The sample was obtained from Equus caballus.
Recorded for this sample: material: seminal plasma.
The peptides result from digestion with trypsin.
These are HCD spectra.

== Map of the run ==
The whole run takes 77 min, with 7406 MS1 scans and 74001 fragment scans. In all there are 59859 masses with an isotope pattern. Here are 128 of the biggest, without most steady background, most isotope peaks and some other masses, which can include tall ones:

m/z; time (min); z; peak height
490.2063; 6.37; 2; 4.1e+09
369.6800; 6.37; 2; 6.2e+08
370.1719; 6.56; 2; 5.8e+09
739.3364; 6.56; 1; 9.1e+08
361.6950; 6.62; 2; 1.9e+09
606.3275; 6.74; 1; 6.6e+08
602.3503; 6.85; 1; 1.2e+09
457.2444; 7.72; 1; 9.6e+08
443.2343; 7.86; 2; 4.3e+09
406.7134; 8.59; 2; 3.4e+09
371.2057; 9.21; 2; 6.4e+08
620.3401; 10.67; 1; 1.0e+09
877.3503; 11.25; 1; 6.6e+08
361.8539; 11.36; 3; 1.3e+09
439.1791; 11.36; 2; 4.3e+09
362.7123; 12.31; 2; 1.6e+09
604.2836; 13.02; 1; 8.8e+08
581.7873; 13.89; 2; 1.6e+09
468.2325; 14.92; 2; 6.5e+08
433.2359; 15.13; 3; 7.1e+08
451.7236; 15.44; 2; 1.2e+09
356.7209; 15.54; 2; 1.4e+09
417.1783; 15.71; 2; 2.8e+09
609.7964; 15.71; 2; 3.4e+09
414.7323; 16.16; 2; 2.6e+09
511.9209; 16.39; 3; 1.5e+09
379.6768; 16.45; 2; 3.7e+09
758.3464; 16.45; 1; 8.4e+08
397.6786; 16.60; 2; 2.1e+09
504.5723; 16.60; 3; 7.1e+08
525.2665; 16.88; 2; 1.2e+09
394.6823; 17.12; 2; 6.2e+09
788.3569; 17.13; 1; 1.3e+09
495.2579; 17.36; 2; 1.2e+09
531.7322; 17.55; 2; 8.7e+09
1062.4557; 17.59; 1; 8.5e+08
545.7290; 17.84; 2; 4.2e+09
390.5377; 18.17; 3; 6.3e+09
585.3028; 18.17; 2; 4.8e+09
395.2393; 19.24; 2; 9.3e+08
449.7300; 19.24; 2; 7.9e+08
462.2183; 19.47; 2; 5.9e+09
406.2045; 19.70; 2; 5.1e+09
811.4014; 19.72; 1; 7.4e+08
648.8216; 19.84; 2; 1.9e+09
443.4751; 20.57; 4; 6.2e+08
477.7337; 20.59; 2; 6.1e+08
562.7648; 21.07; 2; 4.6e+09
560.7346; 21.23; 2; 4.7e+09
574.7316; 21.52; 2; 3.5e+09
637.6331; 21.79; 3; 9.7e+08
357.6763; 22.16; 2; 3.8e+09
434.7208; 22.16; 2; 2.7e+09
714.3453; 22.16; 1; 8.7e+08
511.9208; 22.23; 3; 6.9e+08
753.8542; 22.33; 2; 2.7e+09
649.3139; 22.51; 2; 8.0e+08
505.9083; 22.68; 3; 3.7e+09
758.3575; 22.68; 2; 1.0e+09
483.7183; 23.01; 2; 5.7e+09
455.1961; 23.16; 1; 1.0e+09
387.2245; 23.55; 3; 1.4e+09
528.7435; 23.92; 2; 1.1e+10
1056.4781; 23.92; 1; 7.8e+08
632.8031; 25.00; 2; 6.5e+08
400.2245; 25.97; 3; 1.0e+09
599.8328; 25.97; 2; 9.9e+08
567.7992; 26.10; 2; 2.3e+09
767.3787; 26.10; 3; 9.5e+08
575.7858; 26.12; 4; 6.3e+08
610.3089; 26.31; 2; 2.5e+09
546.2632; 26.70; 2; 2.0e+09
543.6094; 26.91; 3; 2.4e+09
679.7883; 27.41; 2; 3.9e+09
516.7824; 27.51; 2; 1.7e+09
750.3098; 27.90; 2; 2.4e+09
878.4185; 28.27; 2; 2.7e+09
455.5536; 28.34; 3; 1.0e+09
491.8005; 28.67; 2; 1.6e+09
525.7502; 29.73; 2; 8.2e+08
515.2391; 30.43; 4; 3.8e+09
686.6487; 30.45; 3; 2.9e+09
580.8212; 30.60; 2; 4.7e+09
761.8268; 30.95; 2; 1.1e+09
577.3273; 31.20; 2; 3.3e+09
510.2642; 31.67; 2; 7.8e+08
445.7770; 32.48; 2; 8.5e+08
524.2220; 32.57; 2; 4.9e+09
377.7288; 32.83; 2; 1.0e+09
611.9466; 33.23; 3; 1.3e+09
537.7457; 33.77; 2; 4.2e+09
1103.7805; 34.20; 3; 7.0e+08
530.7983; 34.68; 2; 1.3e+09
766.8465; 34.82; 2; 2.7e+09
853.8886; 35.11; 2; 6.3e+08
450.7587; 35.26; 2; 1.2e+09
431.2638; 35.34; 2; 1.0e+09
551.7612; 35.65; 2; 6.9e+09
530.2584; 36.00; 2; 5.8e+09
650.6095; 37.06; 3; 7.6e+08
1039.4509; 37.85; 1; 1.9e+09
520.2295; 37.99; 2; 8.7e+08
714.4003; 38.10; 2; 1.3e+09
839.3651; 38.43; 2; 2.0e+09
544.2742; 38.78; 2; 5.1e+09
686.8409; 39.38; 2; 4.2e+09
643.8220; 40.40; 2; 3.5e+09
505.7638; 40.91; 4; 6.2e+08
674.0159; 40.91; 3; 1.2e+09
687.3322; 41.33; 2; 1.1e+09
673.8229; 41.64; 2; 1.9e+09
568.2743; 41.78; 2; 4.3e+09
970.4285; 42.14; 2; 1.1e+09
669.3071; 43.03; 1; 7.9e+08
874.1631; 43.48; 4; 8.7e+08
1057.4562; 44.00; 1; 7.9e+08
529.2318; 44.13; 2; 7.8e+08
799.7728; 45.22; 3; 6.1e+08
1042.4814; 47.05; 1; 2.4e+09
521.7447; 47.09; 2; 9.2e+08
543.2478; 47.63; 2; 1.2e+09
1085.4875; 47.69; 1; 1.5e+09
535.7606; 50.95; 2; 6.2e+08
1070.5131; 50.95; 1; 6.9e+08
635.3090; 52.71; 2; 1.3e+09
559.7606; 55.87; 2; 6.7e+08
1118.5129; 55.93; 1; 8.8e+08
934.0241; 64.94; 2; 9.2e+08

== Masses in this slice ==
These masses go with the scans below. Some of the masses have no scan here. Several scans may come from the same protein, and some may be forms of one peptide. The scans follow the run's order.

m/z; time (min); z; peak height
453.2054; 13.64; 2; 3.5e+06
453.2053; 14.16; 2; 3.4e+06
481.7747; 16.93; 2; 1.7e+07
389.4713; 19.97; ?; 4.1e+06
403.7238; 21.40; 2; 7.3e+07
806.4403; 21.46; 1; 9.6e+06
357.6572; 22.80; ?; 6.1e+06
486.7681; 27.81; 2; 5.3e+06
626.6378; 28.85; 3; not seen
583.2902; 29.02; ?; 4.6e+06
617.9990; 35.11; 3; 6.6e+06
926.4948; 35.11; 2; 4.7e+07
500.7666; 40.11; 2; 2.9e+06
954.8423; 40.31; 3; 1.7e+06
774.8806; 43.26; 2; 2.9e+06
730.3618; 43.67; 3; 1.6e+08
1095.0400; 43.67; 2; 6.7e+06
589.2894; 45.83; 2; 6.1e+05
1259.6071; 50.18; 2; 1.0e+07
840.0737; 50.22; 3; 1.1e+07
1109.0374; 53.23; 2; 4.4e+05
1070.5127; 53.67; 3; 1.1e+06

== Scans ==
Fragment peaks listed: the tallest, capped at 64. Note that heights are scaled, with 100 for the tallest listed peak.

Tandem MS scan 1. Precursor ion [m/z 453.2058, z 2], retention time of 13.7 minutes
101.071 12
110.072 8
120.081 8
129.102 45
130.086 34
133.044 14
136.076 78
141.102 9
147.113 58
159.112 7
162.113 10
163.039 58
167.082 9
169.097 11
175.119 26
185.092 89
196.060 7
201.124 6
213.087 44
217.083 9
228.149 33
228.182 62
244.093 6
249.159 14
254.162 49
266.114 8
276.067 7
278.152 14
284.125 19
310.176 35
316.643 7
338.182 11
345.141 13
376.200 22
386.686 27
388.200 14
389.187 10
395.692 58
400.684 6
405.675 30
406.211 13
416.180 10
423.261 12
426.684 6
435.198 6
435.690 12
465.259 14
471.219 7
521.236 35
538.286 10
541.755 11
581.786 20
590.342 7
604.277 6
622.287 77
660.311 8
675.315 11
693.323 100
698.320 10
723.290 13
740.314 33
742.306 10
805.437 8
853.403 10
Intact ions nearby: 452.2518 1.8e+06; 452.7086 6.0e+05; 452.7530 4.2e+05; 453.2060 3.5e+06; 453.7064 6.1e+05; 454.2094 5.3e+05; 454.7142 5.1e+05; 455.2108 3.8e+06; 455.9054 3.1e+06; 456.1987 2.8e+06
Proposed peptide: DPATDQMK, almost certain, 99%
Source protein: Catalase (CAT, F7D854)
Assignments: 693.32 (y6); 185.09 (a2); 622.29 (y5); 147.11 (y1); 395.69 (y7++); 129.10 (y1-H2O); 213.09 (b2); 521.24 (y4); 130.09 (y1-NH3); 386.69 (y7-H2O++); 284.13 (b3); 278.15 (y2); 388.20 (y3-H2O); 345.14 (TDQ internal); 406.21 (y3); 101.07 (imm Q); 675.32 (y6-H2O); 169.10 (PA internal); 389.19 (y3-NH3); 416.18 (ATDQ internal); 141.10 (PA-CO internal); 217.08 (TD internal); 266.11 (b3-H2O); 604.28 (y5-H2O); 244.09 (DQ internal)

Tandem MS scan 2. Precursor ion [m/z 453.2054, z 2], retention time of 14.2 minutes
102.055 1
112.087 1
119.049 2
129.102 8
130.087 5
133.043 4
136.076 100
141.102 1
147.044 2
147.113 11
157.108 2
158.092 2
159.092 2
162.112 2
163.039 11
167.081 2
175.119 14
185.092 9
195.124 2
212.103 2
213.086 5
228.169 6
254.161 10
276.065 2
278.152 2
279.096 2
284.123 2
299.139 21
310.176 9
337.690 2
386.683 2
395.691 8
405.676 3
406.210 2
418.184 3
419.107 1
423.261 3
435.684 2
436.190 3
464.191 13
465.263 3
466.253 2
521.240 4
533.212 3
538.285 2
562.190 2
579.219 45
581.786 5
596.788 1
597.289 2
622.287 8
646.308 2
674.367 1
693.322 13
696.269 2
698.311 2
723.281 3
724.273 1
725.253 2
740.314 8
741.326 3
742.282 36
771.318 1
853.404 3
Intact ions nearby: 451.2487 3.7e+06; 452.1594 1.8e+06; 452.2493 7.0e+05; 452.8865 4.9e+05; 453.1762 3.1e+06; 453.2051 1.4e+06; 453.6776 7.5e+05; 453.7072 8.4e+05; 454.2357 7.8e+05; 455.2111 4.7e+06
The same precursor as scan 1. The peaks in common include that scan's b3, y1, y2, y3, y4, y5, y6 and y7++.
Proposed peptide: DPATDQMK, almost certain, 99%
Source protein: Catalase (CAT, F7D854)
Assignments: 693.32 (y6); 147.11 (y1); 185.09 (a2); 622.29 (y5); 395.69 (y7++); 129.10 (y1-H2O); 130.09 (y1-NH3); 213.09 (b2); 521.24 (y4); 386.68 (y7-H2O++); 284.12 (b3); 278.15 (y2); 406.21 (y3)

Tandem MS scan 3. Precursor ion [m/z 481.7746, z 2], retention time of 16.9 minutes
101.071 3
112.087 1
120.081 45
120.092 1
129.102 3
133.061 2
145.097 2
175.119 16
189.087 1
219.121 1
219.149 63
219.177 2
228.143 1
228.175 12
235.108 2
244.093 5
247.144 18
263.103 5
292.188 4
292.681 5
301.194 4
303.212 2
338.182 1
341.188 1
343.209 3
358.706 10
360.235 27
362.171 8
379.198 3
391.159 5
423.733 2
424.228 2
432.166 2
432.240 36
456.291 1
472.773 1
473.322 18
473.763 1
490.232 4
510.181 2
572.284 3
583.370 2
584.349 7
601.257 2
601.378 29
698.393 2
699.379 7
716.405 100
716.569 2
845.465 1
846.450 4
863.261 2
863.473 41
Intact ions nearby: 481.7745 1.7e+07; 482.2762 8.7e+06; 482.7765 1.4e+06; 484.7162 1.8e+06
Proposed peptide: VFDQIGKR, almost certain, 99%
Source protein: Catalase (CAT, F7D854)
Assignments: 716.41 (y6); 219.15 (a2); 120.08 (imm F); 863.47 (y7); 432.24 (y7++); 601.38 (y5); 360.24 (y3); 247.14 (b2); 473.32 (y4); 175.12 (y1); 358.71 (y6++); 362.17 (b3); 584.35 (y5-NH3); 699.38 (y6-NH3); 292.68 (y5-NH3++); 391.16 (FDQ internal); 244.09 (DQ internal); 263.10 (FD internal); 846.45 (y7-NH3); 301.19 (y5++); 490.23 (b4); 101.07 (imm Q); 343.21 (y3-NH3); 698.39 (y6-H2O); 235.11 (FD-CO internal); 303.21 (y2); 845.47 (y7-H2O); 456.29 (y4-NH3); 112.09 (imm R-NH3); 472.77 (prec-H2O++)

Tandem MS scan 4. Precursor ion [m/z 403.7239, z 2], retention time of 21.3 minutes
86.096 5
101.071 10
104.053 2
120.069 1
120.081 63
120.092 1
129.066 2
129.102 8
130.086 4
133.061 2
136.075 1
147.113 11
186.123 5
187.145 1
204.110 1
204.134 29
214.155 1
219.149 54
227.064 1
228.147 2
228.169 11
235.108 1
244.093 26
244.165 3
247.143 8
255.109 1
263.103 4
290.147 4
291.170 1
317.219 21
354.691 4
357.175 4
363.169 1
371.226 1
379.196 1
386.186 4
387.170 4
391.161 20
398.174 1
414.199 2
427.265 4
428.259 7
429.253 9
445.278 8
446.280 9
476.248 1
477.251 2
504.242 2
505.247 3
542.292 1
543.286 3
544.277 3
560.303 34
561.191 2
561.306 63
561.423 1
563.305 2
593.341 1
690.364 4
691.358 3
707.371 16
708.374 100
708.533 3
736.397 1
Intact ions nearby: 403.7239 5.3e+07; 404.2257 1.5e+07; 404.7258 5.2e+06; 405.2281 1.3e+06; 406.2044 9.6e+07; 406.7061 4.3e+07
Against scan 3, the neutral mass is about 156.10 Da lighter. The peaks in common include scan 3's b2. Shifted by that mass: that scan's y2 to 147.11 (y1 here), y3 to 204.13 (y2 here), y4 to 317.22 (y3 here), y5 to 445.28 (y4 here), y6 to 560.30 (y5 here).
Proposed peptide: VFDQIGK, almost certain, 99%
Source protein: Catalase (CAT, F7D854)
Assignments: 120.08 (imm F); 219.15 (a2); 560.30 (y5); 204.13 (y2); 244.09 (DQ internal); 317.22 (y3); 391.16 (FDQ internal); 707.37 (y6); 147.11 (y1); 101.07 (imm Q); 247.14 (b2); 129.10 (y1-H2O); 445.28 (y4); 86.10 (imm L/I); 186.12 (y2-H2O); 357.18 (DQI internal); 427.27 (y4-H2O); 130.09 (y1-NH3); 263.10 (FD internal); 504.24 (FDQI internal); 414.20 (DQIG internal); 542.29 (y5-H2O); 235.11 (FD-CO internal)

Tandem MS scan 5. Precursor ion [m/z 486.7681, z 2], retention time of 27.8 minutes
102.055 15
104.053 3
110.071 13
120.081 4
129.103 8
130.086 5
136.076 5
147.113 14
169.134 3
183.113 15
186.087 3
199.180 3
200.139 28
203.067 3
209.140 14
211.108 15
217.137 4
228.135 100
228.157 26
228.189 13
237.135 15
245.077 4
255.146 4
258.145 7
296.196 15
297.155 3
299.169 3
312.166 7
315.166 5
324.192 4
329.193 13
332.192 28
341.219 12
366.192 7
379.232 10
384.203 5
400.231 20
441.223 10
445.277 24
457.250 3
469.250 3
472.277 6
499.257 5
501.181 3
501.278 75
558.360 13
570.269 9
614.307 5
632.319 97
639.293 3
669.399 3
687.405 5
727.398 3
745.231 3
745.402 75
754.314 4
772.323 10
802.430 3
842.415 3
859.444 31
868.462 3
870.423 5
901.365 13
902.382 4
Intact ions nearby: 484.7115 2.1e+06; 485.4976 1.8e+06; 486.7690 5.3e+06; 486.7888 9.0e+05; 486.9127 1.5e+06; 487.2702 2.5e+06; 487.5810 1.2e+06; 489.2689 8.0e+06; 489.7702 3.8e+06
Proposed peptide: LNIMTAGPR, almost certain, 99%
Source protein: Catalase (CAT, F7D854)
Assignments: 228.14 (b2); 632.32 (y6); 501.28 (y5); 745.40 (y7); 859.44 (y8); 200.14 (a2); 400.23 (y4); 211.11 (b2-NH3); 329.19 (y3); 341.22 (b3); 312.17 (y3-NH3); 614.31 (y6-H2O); 324.19 (b3-NH3); 255.15 (y2-NH3); 104.05 (imm M); 842.42 (y8-NH3); 727.40 (y7-H2O)

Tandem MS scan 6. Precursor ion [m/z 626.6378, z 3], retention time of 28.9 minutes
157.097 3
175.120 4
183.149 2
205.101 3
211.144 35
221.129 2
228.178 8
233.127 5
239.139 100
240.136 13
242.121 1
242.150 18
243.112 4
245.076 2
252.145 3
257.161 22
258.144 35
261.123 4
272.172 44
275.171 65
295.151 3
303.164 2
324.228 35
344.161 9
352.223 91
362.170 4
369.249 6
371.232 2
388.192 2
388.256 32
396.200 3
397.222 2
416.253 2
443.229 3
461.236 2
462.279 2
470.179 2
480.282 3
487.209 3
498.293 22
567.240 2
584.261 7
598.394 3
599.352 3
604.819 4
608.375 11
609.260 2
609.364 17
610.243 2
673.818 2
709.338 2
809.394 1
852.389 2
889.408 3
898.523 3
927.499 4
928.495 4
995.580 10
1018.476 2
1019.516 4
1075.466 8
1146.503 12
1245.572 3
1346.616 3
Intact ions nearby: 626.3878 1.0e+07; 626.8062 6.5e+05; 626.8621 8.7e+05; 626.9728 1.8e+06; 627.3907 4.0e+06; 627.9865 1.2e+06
Proposed peptide: [+26.0157]-FSTVAGESGSADTVRDPR, less likely, 35% or other, more likely than not, 65%
Source protein: Catalase (CAT, F7D854), if the peptide is right
Assignments: 272.17 (y2); 344.16 (b3-H2O); 233.13 (a2); 175.12 (y1); 243.11 (b2-H2O); 362.17 (b3); 261.12 (b2); 1346.62 (y13); 443.23 (b4-H2O); 709.34 (y14++); 673.82 (y13++); 461.24 (b4); 852.39 (b17++); 809.39 (y16++)

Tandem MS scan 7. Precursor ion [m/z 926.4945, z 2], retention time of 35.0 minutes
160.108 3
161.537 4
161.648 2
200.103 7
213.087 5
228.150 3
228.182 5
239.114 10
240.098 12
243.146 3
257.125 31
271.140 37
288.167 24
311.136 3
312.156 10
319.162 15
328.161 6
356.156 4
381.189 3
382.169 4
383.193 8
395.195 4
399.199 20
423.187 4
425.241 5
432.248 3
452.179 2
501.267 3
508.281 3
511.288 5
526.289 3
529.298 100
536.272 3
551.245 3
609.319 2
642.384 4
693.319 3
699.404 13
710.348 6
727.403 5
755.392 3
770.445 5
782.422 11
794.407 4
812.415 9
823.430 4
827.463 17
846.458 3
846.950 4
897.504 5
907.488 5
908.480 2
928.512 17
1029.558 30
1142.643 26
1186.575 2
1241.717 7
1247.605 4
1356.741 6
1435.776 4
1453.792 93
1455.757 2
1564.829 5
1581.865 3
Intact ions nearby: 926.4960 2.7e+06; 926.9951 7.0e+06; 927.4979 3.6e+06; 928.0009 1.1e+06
Proposed peptide: AAQQPDVLTTGAGIPIGDK, almost certain, 99%
Source protein: Catalase (CAT, F7D854)
Assignments: 529.30 (y5); 1453.79 (y15); 271.14 (b3); 257.13 (QQ internal); 1029.56 (y11); 1142.64 (y12); 399.20 (b4); 827.46 (y9); 928.51 (y10); 319.16 (y3); 699.40 (y7); 782.42 (y16-H2O++); 312.16 (PDV internal); 383.19 (PIGD internal); 1241.72 (y13); 200.10 (AQ internal); 710.35 (b7); 1356.74 (y14); 328.16 (AQQ internal); 511.29 (y5-H2O); 770.45 (y8); 213.09 (PD internal); 425.24 (PDVL internal); 727.40 (y15++); 1564.83 (y16-NH3); 823.43 (b8); 642.38 (y6); 846.95 (y17-NH3++); 1435.78 (y15-H2O); 382.17 (b4-NH3); 243.15 (a3); 526.29 (PDVLT internal); 846.46 (y17-H2O++); 432.25 (y4); 381.19 (b4-H2O); 693.32 (b7-NH3)

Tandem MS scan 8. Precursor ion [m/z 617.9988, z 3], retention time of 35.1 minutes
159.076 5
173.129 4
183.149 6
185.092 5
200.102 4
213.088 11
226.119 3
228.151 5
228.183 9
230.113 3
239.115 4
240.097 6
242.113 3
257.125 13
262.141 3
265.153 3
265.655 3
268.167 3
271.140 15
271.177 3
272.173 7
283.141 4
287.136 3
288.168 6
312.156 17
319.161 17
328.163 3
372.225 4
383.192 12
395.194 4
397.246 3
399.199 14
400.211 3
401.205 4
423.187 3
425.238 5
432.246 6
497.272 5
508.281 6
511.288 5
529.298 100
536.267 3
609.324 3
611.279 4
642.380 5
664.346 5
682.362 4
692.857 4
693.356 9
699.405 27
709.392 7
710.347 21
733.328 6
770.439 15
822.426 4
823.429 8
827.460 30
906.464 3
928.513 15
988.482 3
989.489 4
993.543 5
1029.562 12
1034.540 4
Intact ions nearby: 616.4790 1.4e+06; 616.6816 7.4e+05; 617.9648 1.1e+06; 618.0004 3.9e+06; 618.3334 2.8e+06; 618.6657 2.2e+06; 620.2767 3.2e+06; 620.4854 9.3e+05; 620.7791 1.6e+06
The same neutral mass as scan 7, at another charge and at about the same time. Shared peaks include scan 7's y4, y5, y6, y7, y8, y9, y10 and y11.
Proposed peptide: AAQQPDVLTTGAGIPIGDK, almost certain, 99%
Source protein: Catalase (CAT, F7D854)
Assignments: 529.30 (y5); 827.46 (y9); 699.41 (y7); 710.35 (b7); 319.16 (y3); 312.16 (PDV internal); 770.44 (y8); 928.51 (y10); 271.14 (b3); 399.20 (b4); 257.13 (QQ internal); 383.19 (PIGD internal); 1029.56 (y11); 213.09 (PD internal); 823.43 (b8); 432.25 (y4); 511.29 (y5-H2O); 185.09 (PD-CO internal); 425.24 (PDVL internal); 642.38 (y6); 159.08 (TG internal); 611.28 (b6); 200.10 (AQ internal); 328.16 (AQQ internal); 906.46 (b9-H2O); 230.11 (TGA internal); 265.15 (y5++); 262.14 (y2); 268.17 (GIP internal); 287.14 (TGAG internal); 226.12 (QP internal)

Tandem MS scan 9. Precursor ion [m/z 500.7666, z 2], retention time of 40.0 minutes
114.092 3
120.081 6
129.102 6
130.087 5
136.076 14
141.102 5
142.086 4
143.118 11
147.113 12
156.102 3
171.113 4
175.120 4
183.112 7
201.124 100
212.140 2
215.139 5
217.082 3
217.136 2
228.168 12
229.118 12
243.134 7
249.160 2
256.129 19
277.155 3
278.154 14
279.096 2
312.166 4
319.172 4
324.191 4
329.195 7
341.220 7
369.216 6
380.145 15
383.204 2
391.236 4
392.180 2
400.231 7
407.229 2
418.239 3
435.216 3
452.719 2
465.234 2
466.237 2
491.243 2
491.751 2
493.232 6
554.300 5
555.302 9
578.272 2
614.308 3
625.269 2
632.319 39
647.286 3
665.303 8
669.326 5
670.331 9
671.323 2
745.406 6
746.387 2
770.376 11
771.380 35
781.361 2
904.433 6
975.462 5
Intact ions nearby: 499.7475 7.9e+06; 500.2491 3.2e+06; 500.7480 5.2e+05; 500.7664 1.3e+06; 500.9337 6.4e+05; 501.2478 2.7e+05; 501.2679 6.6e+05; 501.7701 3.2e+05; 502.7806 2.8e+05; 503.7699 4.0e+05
Relative to scan 5, the neutral mass is about 28.00 Da heavier. The peaks in common include that scan's y3, y4, y6 and y7. Shifted by that mass: that scan's b2 to 256.13, b3 to 369.22.
Proposed peptide: [+27.9949]-LNIMTAGPR, highly likely, 90%
Source protein: Catalase (CAT, F7D854)
Assignments: 632.32 (y6); 256.13 (b2); 400.23 (y4); 341.22 (a3); 329.20 (y3); 745.41 (y7); 369.22 (b3); 312.17 (y3-NH3); 175.12 (y1); 142.09 (b1); 614.31 (y6-H2O); 114.09 (a1); 383.20 (y4-NH3)

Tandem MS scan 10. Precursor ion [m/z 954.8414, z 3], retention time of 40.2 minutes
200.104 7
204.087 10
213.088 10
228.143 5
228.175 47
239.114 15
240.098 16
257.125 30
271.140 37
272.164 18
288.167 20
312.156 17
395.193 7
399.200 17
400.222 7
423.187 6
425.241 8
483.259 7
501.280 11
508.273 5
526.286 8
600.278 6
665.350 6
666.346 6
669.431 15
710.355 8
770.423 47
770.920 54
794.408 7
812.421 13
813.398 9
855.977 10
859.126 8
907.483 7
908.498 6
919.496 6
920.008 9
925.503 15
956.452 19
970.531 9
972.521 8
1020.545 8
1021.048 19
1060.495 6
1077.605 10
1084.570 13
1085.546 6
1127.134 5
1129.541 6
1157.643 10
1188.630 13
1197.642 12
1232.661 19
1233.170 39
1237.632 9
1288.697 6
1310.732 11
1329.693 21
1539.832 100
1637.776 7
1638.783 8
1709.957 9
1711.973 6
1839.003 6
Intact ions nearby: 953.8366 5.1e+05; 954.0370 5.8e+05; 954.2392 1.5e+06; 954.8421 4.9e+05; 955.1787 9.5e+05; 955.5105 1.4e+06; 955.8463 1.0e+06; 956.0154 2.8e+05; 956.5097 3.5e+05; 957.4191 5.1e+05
Proposed peptide: AAQQPDVLTTGAGIPIGDK[+57.0215]LNIMTAGPR, about even, 40% or other, about even, 60%
Source protein: Catalase (CAT, F7D854), if the peptide is right
Assignments: 1539.83 (y14); 770.92 (y14++ isotope); 770.42 (y14++); 1233.17 (y24++ isotope); 271.14 (b3); 1329.69 (y12); 1232.66 (y24++); 312.16 (PDV internal); 399.20 (b4); 501.28 (y5); 1157.64 (y10); 1709.96 (y16); 425.24 (PDVL internal); 710.36 (b7); 1020.55 (y20++); 972.52 (y9); 526.29 (PDVLT internal); 907.48 (y26+++); 400.22 (y4); 483.26 (y5-H2O); 919.50 (y18++); 665.35 (y12++)

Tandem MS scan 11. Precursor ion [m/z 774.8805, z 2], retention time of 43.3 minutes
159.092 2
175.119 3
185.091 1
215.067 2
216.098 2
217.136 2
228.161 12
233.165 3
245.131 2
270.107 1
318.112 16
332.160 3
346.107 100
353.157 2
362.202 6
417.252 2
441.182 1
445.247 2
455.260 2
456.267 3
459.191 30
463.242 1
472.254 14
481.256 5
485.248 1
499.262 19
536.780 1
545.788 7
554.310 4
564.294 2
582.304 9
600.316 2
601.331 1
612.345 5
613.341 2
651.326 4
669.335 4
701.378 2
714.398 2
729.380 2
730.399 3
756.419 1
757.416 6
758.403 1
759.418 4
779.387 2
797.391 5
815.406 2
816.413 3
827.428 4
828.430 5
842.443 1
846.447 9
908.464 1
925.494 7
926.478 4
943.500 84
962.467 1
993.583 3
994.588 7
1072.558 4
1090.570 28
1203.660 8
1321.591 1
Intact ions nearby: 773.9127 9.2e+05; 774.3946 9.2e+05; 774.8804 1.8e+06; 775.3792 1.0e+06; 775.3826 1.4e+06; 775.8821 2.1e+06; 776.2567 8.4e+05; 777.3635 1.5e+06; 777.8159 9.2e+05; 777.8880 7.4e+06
Proposed peptide: [+27.9949]-DAMLFPSFIHSQK, highly likely, 90%
Source protein: Catalase (CAT, F7D854)
Assignments: 346.11 (b3); 943.50 (y8); 459.19 (b4); 1090.57 (y9); 499.26 (y4); 318.11 (a3); 472.25 (y8++); 582.30 (PSFIH internal); 846.45 (y7); 1203.66 (y10); 925.49 (y8-H2O); 545.79 (y9++); 362.20 (y3); 612.35 (y5); 828.43 (y7-H2O); 481.26 (y4-H2O); 926.48 (y8-NH3); 759.42 (y6); 669.34 (PSFIHS internal); 1072.56 (y9-H2O); 332.16 (FPS internal); 215.07 (b2); 217.14 (ML-CO internal); 445.25 (LFPS internal); 245.13 (ML internal); 353.16 (HSQ internal); 216.10 (SQ internal); 185.09 (PS internal); 536.78 (y9-H2O++); 485.25 (SFIH internal); 441.18 (b4-H2O)

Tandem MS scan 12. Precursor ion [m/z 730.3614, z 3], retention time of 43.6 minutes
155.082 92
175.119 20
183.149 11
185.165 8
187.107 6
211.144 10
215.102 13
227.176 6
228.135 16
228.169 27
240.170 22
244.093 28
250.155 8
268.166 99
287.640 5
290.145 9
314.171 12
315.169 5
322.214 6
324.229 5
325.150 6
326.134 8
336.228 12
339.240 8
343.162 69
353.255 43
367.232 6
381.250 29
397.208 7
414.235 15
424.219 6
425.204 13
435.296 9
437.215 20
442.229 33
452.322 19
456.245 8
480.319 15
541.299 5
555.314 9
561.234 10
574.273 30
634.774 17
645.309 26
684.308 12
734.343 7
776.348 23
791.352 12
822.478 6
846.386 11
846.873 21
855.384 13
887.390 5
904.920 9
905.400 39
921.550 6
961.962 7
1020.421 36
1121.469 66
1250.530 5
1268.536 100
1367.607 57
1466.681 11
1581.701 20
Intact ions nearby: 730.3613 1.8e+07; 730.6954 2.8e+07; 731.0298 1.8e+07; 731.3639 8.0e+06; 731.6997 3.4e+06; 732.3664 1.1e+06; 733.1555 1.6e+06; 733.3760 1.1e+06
Proposed peptide: GPLLVQDVVFTDEMAHFDR, almost certain, 99%
Source protein: Catalase (CAT, F7D854)
Assignments: 1268.54 (y10); 268.17 (b3); 155.08 (b2); 343.16 (VQD internal); 1121.47 (y9); 1367.61 (y11); 353.26 (a4); 905.40 (y7); 1020.42 (y8); 442.23 (VQDV internal); 574.27 (y4); 381.25 (b4); 244.09 (QD internal); 645.31 (y5); 776.35 (y6); 240.17 (a3); 846.87 (y14-NH3++); 175.12 (y1); 437.22 (y3); 1581.70 (y13); 452.32 (a5); 634.77 (y10++); 228.14 (VQ internal); 480.32 (b5); 855.38 (y14++); 215.10 (DV internal); 684.31 (y11++); 791.35 (y13++); 314.17 (DVV internal); 846.39 (y14-H2O++); 1466.68 (y12); 183.15 (PL-CO internal); 561.23 (y9++); 211.14 (PL internal); 904.92 (y15++); 290.15 (y2); 456.25 (LVQD internal); 250.16 (b3-H2O); 187.11 (DV-CO internal); 822.48 (b8); 227.18 (LL internal); 921.55 (b9); 1250.53 (y10-H2O); 287.64 (y4++); 324.23 (PLL internal); 887.39 (y7-H2O)

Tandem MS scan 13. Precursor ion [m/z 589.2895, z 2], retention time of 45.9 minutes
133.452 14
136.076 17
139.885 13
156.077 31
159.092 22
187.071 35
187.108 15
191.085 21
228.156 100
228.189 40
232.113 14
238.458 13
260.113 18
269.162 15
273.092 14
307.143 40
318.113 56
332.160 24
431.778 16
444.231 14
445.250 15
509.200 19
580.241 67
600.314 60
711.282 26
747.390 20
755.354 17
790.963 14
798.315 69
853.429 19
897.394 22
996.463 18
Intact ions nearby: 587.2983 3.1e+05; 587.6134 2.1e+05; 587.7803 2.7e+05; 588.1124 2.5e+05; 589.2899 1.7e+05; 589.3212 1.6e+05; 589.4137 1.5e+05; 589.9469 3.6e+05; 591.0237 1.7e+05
Proposed peptide: DAMLFPSFIH, almost certain, 99%
Source protein: Catalase (CAT, F7D854)
Assignments: 600.31 (y5); 318.11 (b3); 187.07 (b2); 156.08 (y1); 332.16 (FPS internal); 747.39 (y6); 269.16 (y2)

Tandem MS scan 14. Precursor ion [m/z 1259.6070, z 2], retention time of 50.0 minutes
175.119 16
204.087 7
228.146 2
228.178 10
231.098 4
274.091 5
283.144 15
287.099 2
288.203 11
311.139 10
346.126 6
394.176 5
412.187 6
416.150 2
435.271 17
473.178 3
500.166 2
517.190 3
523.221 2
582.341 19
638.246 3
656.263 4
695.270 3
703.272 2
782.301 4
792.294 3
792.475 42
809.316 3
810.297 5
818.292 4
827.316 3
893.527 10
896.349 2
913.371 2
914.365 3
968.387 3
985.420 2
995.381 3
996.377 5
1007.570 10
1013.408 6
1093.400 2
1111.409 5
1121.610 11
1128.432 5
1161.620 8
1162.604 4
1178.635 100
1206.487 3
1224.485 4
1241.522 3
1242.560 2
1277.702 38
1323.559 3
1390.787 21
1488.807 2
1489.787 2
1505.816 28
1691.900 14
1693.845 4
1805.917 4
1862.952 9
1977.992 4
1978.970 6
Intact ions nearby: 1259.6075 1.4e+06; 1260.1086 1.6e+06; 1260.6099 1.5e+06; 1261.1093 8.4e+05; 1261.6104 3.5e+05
Proposed peptide: FYTEDGNWDLVGNNTPIFFIR, almost certain, 99%
Source protein: Catalase (CAT, F7D854)
Assignments: 1178.64 (y10); 792.48 (y6); 1277.70 (y11); 1505.82 (y13); 1390.79 (y12); 582.34 (y4); 435.27 (y3); 175.12 (y1); 283.14 (a2); 1691.90 (y14); 288.20 (y2); 1121.61 (y9); 1007.57 (y8); 893.53 (y7); 311.14 (b2); 1862.95 (y16); 1161.62 (y10-NH3); 1013.41 (b8); 346.13 (TED internal); 412.19 (b3); 810.30 (b7-NH3); 1111.41 (b9-NH3); 1128.43 (b9); 394.18 (b3-H2O); 996.38 (b8-NH3); 1977.99 (y17); 1224.49 (b10-NH3); 1805.92 (y15); 656.26 (b5); 231.10 (TE internal); 995.38 (b8-H2O); 1323.56 (b11-NH3); 827.32 (b7); 473.18 (DGNW internal); 638.25 (b5-H2O); 1241.52 (b10); 809.32 (b7-H2O); 695.27 (b6-H2O); 287.10 (DGN internal); 1488.81 (y13-NH3); 523.22 (b4-H2O)

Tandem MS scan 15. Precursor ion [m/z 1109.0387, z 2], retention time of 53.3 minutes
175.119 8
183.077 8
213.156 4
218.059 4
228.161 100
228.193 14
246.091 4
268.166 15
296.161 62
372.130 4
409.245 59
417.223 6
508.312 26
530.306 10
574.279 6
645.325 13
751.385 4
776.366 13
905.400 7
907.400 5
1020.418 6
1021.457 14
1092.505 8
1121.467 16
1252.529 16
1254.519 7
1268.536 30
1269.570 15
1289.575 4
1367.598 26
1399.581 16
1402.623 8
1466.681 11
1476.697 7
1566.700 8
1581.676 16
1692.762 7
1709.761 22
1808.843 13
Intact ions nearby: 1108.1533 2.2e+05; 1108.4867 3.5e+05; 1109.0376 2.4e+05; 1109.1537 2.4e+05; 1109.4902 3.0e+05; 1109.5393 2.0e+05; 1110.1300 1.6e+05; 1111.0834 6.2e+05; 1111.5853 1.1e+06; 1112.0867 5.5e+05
Relative to scan 12, the neutral mass is about 28.00 Da heavier. Recurring here: scan 12's y4, y7, y8, y9, y10, y11, y12 and y13. Moved by the same mass: that scan's b2 to 183.08, b3 to 296.16, b4 to 409.25, b5 to 508.31.
Proposed peptide: [+27.9949]-GPLLVQDVVFTDEMAHFDR, highly likely, 85% or other, less likely, 15%
Source protein: Catalase (CAT, F7D854)
Assignments: 296.16 (b3); 409.25 (b4); 1268.54 (y10); 508.31 (b5); 1367.60 (y11); 1709.76 (y14); 1581.68 (y13); 1121.47 (y9); 268.17 (a3); 1808.84 (y15); 1466.68 (y12); 183.08 (b2); 175.12 (y1); 1692.76 (y14-NH3); 905.40 (y7); 1020.42 (y8); 574.28 (y4); 751.39 (b7)

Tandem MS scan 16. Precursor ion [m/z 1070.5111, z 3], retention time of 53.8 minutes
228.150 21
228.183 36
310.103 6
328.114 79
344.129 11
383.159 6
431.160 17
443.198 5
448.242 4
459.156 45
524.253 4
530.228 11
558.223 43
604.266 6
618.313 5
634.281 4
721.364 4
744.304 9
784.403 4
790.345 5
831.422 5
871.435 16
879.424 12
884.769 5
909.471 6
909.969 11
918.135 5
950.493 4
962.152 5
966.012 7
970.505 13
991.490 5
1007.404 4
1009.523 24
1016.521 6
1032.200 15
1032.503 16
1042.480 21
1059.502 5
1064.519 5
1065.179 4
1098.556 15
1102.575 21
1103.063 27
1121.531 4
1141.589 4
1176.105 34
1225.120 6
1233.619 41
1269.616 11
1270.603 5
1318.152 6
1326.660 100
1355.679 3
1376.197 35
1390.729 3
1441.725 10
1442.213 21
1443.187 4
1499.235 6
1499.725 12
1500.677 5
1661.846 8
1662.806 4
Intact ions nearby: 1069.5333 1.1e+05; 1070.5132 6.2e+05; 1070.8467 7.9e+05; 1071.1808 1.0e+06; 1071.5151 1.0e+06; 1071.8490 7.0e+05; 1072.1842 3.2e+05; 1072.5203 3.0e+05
Proposed peptide: DPDMVWDFWSLRPESLHQVSFLFSDR, almost certain, 99%
Source protein: Catalase (CAT, F7D854)
Assignments: 1326.66 (y21++); 328.11 (b3); 459.16 (b4); 558.22 (b5); 1233.62 (y20++); 1376.20 (y22++); 1176.11 (y19++); 1009.52 (y17++); 1102.58 (y18++); 431.16 (a4); 871.44 (y7); 1098.56 (y9); 970.51 (y8); 1499.73 (y24++ isotope); 530.23 (a5); 344.13 (PDM internal); 909.97 (y15++ isotope); 1441.73 (y23++); 744.30 (b6); 1661.85 (y14); 966.01 (y16++); 1318.15 (y21-NH3++); 1499.24 (y24++); 909.47 (y15++); 1225.12 (y20-NH3++); 310.10 (b3-H2O); 831.42 (y14++); 618.31 (y10++); 443.20 (PDMV internal); 1064.52 (prec-H2O+++); 784.40 (y6); 524.25 (y4)

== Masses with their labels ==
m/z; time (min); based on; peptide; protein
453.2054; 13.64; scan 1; DPATDQMK; CAT
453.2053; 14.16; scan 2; DPATDQMK; CAT
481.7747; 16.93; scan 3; VFDQIGKR; CAT
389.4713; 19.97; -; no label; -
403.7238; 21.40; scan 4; VFDQIGK; CAT
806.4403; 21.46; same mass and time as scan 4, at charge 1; VFDQIGK; CAT
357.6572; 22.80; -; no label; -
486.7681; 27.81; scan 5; LNIMTAGPR; CAT
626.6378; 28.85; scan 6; [+26.0157]-FSTVAGESGSADTVRDPR (only a guess); CAT, if the peptide is right
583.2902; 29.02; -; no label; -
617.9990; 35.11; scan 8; AAQQPDVLTTGAGIPIGDK; CAT
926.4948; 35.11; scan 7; AAQQPDVLTTGAGIPIGDK; CAT
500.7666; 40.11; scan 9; [+27.9949]-LNIMTAGPR; CAT
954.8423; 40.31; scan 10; AAQQPDVLTTGAGIPIGDK[+57.0215]LNIMTAGPR (only a guess); CAT, if the peptide is right
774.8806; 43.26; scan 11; [+27.9949]-DAMLFPSFIHSQK; CAT
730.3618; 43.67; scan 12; GPLLVQDVVFTDEMAHFDR; CAT
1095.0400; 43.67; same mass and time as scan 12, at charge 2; GPLLVQDVVFTDEMAHFDR; CAT
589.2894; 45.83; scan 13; DAMLFPSFIH; CAT
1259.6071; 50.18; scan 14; FYTEDGNWDLVGNNTPIFFIR; CAT
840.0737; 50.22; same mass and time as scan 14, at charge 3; FYTEDGNWDLVGNNTPIFFIR; CAT
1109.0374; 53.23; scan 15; [+27.9949]-GPLLVQDVVFTDEMAHFDR; CAT
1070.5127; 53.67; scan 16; DPDMVWDFWSLRPESLHQVSFLFSDR; CAT

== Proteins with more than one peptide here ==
- Scans 1, 2, 3, 4, 5, 7, 8, 9, 11, 12, 13, 14, 15 and 16: 10 peptides of Catalase (CAT, F7D854). These scans cover residues 42-49, 56-102, 135-142, 172-205 and 214-239 of its 563 residues. Scans 6 and 10 may belong here too.